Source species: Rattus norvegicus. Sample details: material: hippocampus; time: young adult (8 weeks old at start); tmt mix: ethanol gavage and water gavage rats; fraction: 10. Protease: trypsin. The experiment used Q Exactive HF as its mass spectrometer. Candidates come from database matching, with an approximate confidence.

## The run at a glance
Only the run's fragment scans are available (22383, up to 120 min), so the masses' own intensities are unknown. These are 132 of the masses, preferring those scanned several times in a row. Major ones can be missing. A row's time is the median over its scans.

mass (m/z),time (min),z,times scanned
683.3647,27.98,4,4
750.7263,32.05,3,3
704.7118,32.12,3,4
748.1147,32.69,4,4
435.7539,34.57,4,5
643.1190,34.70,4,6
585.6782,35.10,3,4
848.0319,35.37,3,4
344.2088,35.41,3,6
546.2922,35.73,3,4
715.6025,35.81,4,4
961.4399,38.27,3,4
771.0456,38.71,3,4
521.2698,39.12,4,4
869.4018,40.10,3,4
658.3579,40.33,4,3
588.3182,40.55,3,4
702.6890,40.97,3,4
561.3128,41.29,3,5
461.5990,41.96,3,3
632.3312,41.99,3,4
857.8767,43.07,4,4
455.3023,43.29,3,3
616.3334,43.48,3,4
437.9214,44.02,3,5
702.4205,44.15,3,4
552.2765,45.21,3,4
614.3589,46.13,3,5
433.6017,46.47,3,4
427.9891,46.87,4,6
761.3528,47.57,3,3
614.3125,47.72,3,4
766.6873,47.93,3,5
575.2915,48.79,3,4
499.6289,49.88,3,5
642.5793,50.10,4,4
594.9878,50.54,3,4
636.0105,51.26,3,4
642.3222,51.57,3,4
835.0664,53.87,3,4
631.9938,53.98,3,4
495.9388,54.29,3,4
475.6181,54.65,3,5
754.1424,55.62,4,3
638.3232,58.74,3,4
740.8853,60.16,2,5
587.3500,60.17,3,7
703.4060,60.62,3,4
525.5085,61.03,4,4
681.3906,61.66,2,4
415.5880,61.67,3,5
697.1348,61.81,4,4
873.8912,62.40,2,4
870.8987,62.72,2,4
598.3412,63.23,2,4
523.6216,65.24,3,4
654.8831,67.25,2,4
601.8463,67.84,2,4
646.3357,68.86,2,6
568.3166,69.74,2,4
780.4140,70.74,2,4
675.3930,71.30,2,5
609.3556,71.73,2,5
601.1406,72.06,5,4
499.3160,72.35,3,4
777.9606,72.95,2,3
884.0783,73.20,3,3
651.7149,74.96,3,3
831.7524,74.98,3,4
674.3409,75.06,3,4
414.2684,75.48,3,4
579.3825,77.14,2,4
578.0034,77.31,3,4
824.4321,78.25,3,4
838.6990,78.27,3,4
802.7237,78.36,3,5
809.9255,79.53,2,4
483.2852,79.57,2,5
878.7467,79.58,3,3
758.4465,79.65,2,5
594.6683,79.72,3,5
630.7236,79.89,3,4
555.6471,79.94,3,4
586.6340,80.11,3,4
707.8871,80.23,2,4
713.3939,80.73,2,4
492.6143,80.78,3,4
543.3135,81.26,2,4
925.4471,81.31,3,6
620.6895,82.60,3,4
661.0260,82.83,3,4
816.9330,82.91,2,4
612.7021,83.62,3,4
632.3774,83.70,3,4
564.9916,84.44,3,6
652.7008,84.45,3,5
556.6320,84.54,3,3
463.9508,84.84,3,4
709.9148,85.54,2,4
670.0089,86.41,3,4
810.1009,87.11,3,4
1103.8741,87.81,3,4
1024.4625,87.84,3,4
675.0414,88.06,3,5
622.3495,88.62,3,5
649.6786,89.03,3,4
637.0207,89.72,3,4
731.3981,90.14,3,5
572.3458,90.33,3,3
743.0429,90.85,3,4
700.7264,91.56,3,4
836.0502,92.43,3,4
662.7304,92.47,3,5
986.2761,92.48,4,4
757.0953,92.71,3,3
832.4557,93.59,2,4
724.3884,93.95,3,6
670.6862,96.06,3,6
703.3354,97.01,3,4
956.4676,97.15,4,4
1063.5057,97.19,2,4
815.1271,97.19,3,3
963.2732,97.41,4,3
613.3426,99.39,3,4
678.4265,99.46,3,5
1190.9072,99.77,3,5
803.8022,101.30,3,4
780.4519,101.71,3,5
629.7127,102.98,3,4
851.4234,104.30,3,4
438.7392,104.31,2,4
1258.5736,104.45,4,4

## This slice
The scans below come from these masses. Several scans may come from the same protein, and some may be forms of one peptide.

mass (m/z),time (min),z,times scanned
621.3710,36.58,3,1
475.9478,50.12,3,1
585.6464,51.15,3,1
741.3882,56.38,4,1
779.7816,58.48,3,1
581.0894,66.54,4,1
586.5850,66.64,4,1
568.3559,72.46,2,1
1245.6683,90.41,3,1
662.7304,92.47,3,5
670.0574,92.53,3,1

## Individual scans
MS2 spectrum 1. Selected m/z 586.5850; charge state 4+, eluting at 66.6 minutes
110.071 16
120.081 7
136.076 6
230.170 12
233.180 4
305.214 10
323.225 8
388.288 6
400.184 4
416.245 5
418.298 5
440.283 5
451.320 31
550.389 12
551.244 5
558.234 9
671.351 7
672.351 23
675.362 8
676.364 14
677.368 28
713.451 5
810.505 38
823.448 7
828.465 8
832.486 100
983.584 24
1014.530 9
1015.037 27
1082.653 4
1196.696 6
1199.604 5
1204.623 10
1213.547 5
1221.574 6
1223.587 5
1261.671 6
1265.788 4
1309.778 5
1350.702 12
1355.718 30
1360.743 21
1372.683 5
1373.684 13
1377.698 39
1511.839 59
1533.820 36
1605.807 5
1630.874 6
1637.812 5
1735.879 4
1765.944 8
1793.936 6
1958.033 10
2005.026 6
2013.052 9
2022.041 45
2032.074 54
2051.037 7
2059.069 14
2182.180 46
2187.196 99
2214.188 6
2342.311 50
Peak assignments:
451.320 y1
550.389 y2
713.451 y3
810.505 y4
1261.671 y9
1360.743 y10
983.584 b3
1082.653 b4
1196.696 b6
1309.778 b7
1533.820 b9
1630.874 b10
1793.936 b11
1765.944 a11
136.076 immonium Y
305.214 intact tag
Assignment: [+304.2071]-K[+304.2071]MDVGGLSDPYVK[+304.2071] and a sodium ion in place of a proton (+21.982 Da), position not fixed by the fragments - 90%
From: Synaptotagmin-1 (Syt1, P21707) (or a close relative)

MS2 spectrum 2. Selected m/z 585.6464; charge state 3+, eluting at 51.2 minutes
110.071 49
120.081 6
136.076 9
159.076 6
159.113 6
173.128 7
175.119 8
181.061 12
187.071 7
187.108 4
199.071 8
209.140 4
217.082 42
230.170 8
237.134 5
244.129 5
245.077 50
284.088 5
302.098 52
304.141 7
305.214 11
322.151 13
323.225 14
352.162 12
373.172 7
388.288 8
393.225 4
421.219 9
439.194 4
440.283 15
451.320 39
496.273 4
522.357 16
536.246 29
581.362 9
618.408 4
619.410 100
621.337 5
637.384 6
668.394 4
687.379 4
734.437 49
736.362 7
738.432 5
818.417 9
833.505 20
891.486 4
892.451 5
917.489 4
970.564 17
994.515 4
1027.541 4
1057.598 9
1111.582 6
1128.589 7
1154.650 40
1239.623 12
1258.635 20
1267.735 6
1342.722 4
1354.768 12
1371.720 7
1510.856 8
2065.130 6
Peak assignments:
451.320 y1
522.357 y2
619.410 y3
734.437 y4
833.505 y5
970.564 y6
1057.598 y7
1154.650 y8
1267.735 y9
1354.768 y10
1510.856 y12
245.077 b2
302.098 b3
284.088 b3-H2O
217.082 a2
159.076 EG-CO internal
159.113 VS-CO internal
187.071 EG internal
187.108 VS internal
209.140 HV-CO internal
237.134 HV internal
244.129 GVS internal
304.141 PSH-H2O internal
322.151 PSH internal
352.162 HVD internal
373.172 EGVS internal
421.219 PSHV internal
439.194 SHVD internal
536.246 PSHVD internal
110.071 immonium H
305.214 intact tag
Assignment: DEGVSLPSHVDPAK[+304.2071] - 99%
From: Tight junction protein ZO-1 (Tjp1, A0A0G2K2P5)

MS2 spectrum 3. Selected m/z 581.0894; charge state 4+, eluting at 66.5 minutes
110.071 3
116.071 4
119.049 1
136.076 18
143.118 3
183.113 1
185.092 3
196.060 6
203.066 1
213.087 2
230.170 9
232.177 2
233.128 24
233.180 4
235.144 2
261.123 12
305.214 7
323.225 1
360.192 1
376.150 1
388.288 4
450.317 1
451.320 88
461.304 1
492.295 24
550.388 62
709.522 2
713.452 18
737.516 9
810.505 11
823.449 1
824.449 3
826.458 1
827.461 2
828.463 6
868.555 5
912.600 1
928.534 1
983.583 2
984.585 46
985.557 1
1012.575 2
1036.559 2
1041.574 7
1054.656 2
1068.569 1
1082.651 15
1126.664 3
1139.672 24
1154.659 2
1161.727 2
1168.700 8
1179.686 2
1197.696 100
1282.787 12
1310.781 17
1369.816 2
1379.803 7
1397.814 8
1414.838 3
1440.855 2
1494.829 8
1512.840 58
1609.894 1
Compared with scan 1, this peptide measures about 21.98 Da lighter. Recurring here: that scan's b3, b4, y1, y2, y3 and y4.
Peak assignments:
451.320 y1
550.388 y2
713.452 y3
810.505 y4
737.516 b1
868.555 b2
983.583 b3
492.295 b3++
1082.651 b4
1139.672 b5
709.522 a1
1054.656 a4
185.092 DP-CO internal
203.066 SD internal
213.087 DP internal
233.128 PY-CO internal
261.123 PY internal
360.192 PYV internal
376.150 DPY internal
136.076 immonium Y
305.214 intact tag
Assignment: [+304.2071]-K[+304.2071]MDVGGLSDPYVK[+304.2071] - 99%
From: Synaptotagmin-1 (Syt1, P21707) (or a close relative)

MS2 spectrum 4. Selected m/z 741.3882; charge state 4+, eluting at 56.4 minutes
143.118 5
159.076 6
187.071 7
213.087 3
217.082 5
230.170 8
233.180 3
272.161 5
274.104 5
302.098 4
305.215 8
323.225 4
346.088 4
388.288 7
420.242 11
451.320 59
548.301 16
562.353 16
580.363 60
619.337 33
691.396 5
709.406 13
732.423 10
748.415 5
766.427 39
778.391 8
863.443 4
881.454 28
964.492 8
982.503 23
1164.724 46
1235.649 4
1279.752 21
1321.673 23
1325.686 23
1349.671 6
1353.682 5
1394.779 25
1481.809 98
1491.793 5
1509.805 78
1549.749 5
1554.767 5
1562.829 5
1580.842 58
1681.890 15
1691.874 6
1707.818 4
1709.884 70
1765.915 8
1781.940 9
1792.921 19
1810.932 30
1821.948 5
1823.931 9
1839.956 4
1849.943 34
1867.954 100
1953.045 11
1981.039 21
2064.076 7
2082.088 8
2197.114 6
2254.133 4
Peak assignments:
451.320 y1
580.363 y2
709.406 y3
766.427 y4
881.454 y5
982.503 y6
420.242 b1
548.301 b2
619.337 b3
732.423 b4
1164.724 b5
1279.752 b6
1394.779 b7
1509.805 b8
1580.842 b9
1709.884 b10
1810.932 b11
1867.954 b12
1981.039 b13
2082.088 b14
2197.114 b15
2254.133 b16
562.353 y2-H2O
691.396 y3-H2O
748.415 y4-H2O
863.443 y5-H2O
964.492 y6-H2O
1235.649 y9-H2O
1491.793 b8-H2O
1562.829 b9-H2O
1691.874 b10-H2O
1792.921 b11-H2O
1849.943 b12-H2O
2064.076 b14-H2O
1481.809 a8
1681.890 a10
1839.956 a12
1953.045 a13
159.076 TG internal
187.071 DA internal
217.082 TD internal
272.161 TGL internal
274.104 TDG internal
302.098 DDA internal
346.088 DDD internal
778.391 K[+304.2071]DDD internal
305.215 intact tag
Assignment: [+304.2071]-DQALK[+304.2071]DDDAETGLTDGEEK[+304.2071] - 99%
From: Synaptotagmin-1 (Syt1, P21707)

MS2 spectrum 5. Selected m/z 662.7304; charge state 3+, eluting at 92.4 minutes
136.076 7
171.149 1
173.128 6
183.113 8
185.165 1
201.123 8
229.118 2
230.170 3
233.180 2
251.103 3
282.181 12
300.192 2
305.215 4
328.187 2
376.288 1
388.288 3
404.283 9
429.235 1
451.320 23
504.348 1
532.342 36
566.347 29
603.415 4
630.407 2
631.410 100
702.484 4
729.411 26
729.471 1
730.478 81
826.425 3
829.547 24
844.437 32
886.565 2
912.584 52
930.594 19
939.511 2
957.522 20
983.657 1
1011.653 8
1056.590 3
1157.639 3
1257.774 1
Peak assignments:
451.320 y1
566.347 y2
729.411 y3
844.437 y4
957.522 y5
1056.590 y6
1157.639 y7
404.283 b1
532.342 b2
631.410 b3
730.478 b4
829.547 b5
930.594 b6
1257.774 b9
826.425 y4-H2O
939.511 y5-H2O
912.584 b6-H2O
1011.653 b7-H2O
376.288 a1
504.348 a2
603.415 a3
702.484 a4
173.128 VT-CO internal
183.113 VT-H2O internal
201.123 VT internal
229.118 LD internal
282.181 VVT-H2O internal
300.192 VVT internal
328.187 VLD internal
429.235 TVLD internal
136.076 immonium Y
305.215 intact tag
Assignment: [+304.2071]-VQVVVTVLDYDK[+304.2071] - 99%
From: Synaptotagmin-1 (Syt1, P21707) (or a close relative)

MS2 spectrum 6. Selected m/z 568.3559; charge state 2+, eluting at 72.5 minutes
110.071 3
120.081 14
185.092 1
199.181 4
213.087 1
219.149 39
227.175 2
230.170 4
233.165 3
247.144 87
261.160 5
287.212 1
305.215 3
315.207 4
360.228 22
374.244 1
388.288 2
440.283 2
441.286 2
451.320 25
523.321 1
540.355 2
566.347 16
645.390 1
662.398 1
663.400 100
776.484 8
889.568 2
Peak assignments:
451.320 y1
566.347 y2
663.400 y3
776.484 y4
889.568 y5
247.144 b2
360.228 b3
645.390 y3-H2O
219.149 a2
185.092 PD-CO internal
199.181 LL-CO internal
213.087 PD internal
227.175 LL internal
233.165 FL-CO internal
261.160 FL internal
374.244 FLL internal
120.081 immonium F
305.215 intact tag
Assignment: VFLLPDK[+304.2071] - 99%
From: Synaptotagmin-1 (Syt1, P21707) (or a close relative)

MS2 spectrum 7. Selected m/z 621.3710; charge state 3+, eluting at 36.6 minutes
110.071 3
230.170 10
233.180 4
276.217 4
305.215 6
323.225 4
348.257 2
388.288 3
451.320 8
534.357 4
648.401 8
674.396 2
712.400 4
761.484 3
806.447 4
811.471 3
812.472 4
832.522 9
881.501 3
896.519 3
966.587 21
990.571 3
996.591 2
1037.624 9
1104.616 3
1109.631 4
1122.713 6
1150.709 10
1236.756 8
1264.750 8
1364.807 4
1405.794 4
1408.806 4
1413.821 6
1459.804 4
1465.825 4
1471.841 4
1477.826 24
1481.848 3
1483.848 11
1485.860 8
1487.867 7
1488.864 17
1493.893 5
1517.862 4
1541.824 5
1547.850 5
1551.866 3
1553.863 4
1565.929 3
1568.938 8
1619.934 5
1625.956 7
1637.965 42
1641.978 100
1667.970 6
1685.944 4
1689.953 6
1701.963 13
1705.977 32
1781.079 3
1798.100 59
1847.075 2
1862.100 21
Peak assignments:
451.320 y1
712.400 y3
896.519 y5
966.587 b4
1037.624 b5
1150.709 b6
1264.750 b7
534.357 y2-CH4SO
648.401 y3-CH4SO
761.484 y4-CH4SO
832.522 y5-CH4SO
1483.848 y8-NH3
1122.713 a6
1236.756 a7
1862.100 p
305.215 intact tag
Assignment: [+304.2071]-GGK[+304.2071]N[+0.9840]AINM[+15.9949]K[+304.2071] - 55%
From: Synaptotagmin-1 (Syt1, P21707), if the peptide is right

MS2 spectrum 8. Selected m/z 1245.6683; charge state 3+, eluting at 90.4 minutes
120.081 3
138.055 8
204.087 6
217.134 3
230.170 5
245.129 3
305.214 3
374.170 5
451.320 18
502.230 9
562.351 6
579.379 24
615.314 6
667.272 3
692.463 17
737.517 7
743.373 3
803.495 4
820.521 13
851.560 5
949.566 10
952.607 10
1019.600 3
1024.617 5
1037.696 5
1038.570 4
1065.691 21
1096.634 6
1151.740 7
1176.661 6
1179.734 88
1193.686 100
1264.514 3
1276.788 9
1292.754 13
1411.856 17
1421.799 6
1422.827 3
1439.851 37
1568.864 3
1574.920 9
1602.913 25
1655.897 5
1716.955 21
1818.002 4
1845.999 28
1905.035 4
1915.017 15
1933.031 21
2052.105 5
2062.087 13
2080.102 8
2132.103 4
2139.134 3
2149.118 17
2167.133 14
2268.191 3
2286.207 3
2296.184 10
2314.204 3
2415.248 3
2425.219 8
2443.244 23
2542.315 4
Peak assignments:
451.320 y1
579.379 y2
692.463 y3
820.521 y4
949.566 y5
1096.634 y6
1193.686 y7
1292.754 y8
1421.799 y9
1568.864 y10
1655.897 y11
737.517 b1
851.560 b2
952.607 b3
1065.691 b4
1179.734 b5
1276.788 b6
1439.851 b7
1602.913 b8
1716.955 b9
1845.999 b10
1933.031 b11
2080.102 b12
2167.133 b13
2314.204 b14
2443.244 b15
2542.315 b16
562.351 y2-NH3
803.495 y4-NH3
1176.661 y7-NH3
1422.827 b7-NH3
1915.017 b11-H2O
2062.087 b12-H2O
2149.118 b13-H2O
2425.219 b15-H2O
1037.696 a4
1151.740 a5
1411.856 a7
1574.920 a8
1818.002 a10
1905.035 a11
2052.105 a12
2139.134 a13
2286.207 a14
2415.248 a15
217.134 PF-CO internal
245.129 PF internal
374.170 PFE internal
502.230 PFEQ internal
615.314 PFEQI internal
667.272 PYYNE internal
743.373 PFEQIQ internal
120.081 immonium F
305.214 intact tag
Assignment: [+304.2071]-K[+304.2071]NTLNPYYNESFSFEVPFEQIQK[+304.2071] - 99%
From: Synaptotagmin-1 (Syt1, P21707)

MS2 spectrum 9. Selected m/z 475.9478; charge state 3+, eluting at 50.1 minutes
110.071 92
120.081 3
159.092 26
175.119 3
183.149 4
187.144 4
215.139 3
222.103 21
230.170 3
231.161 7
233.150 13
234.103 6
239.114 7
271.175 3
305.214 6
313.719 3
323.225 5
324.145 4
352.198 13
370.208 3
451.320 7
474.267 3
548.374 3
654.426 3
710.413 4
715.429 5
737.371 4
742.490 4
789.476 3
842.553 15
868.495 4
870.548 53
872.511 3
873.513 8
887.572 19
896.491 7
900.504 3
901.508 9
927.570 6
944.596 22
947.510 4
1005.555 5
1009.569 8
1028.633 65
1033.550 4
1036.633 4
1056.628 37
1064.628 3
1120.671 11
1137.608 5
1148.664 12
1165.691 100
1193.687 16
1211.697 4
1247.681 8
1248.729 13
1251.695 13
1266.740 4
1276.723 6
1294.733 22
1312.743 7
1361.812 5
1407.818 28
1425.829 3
Peak assignments:
233.150 y2
370.208 y3
231.161 b1++
742.490 b4
870.548 b5
1056.628 b6
1193.687 b7
1294.733 b8
215.139 y2-H2O
352.198 y3-H2O
737.371 y6-H2O
947.510 y8-H2O
271.175 b2-NH3++
654.426 b3-NH3
1276.723 b8-H2O
842.553 a5
1028.633 a6
1165.691 a7
1266.740 a8
1425.829 p
110.071 immonium H
159.092 immonium W
305.214 intact tag
Assignment: [+304.2071]-RPIAQWHTL - 99%
From: Synaptotagmin-1 (Syt1, P21707)

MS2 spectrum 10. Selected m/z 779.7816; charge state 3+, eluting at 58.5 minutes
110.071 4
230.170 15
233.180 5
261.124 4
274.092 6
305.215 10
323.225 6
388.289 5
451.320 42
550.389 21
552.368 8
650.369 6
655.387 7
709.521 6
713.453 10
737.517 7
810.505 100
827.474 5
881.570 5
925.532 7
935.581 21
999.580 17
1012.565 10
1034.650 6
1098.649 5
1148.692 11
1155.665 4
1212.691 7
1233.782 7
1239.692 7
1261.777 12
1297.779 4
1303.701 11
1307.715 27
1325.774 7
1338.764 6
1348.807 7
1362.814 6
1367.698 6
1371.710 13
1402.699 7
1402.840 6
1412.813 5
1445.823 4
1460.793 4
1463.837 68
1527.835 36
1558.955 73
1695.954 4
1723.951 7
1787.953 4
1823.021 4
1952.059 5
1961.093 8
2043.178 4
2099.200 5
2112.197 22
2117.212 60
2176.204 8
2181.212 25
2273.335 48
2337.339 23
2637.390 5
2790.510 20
Against scan 3, this peptide measures about 15.99 Da heavier. The peaks in common include scan 3's b1, y1, y2, y3 and y4. Shifted by that mass: that scan's b3 to 999.580, b4 to 1098.649, b5 to 1155.665.
Peak assignments:
451.320 y1
550.389 y2
713.453 y3
810.505 y4
925.532 y5
1012.565 y6
1239.692 y9
1338.764 y10
737.517 b1
999.580 b3
1098.649 b4
1155.665 b5
1212.691 b6
1325.774 b7
1412.813 b8
1527.835 b9
1787.953 b11
935.581 b3-CH4SO
1034.650 b4-CH4SO
1148.692 b6-CH4SO
1261.777 b7-CH4SO
1348.807 b8-CH4SO
1463.837 b9-CH4SO
1723.951 b11-CH4SO
1823.021 b12-CH4SO
709.521 a1
1297.779 a7
2337.339 p
305.215 intact tag
Assignment: [+304.2071]-K[+304.2071]M[+15.9949]DVGGLSDPYVK[+304.2071] - 99%
From: Synaptotagmin-1 (Syt1, P21707) (or a close relative)

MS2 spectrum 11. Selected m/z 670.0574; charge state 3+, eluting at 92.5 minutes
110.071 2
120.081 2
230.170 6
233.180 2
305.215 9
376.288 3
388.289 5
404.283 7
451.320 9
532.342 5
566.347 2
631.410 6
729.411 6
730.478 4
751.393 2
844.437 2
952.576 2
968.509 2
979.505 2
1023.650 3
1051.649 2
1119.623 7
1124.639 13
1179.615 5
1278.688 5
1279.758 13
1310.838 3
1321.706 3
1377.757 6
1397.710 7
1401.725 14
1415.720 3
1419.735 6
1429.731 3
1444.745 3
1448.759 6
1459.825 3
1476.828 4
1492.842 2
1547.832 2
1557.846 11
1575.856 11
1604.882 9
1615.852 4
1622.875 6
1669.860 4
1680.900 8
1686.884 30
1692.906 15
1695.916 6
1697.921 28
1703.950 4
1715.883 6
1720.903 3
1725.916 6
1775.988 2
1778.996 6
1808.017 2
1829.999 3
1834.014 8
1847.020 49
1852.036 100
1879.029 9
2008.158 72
Peak assignments: no ion series assigned
Assignment: no reliable match

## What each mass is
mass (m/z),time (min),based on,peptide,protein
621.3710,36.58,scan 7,[+304.2071]-GGK[+304.2071]N[+0.9840]AINM[+15.9949]K[+304.2071] (uncertain),"Syt1, if the peptide is right"
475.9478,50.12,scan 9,[+304.2071]-RPIAQWHTL,Syt1
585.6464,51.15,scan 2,DEGVSLPSHVDPAK[+304.2071],Tjp1
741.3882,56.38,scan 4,[+304.2071]-DQALK[+304.2071]DDDAETGLTDGEEK[+304.2071],Syt1
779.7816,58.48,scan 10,[+304.2071]-K[+304.2071]M[+15.9949]DVGGLSDPYVK[+304.2071],Syt1 (or a close relative)
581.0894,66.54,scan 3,[+304.2071]-K[+304.2071]MDVGGLSDPYVK[+304.2071],Syt1 (or a close relative)
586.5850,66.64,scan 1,[+304.2071]-K[+304.2071]MDVGGLSDPYVK[+304.2071] + a sodium ion in place of a proton (+21.982 Da) (site open),Syt1 (or a close relative)
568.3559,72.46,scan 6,VFLLPDK[+304.2071],Syt1 (or a close relative)
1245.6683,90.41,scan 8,[+304.2071]-K[+304.2071]NTLNPYYNESFSFEVPFEQIQK[+304.2071],Syt1
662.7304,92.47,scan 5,[+304.2071]-VQVVVTVLDYDK[+304.2071],Syt1 (or a close relative)
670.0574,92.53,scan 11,unknown,-

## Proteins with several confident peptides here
- Scans 1, 3, 4, 5, 6, 8, 9 and 10: 6 peptides of Synaptotagmin-1 (Syt1, P21707). These scans cover residues 115-133, 183-189, 301-313, 332-366 and 399-407 of its 421 residues. 3 of the peptides could also come from a close relative. Scan 7 may belong here too.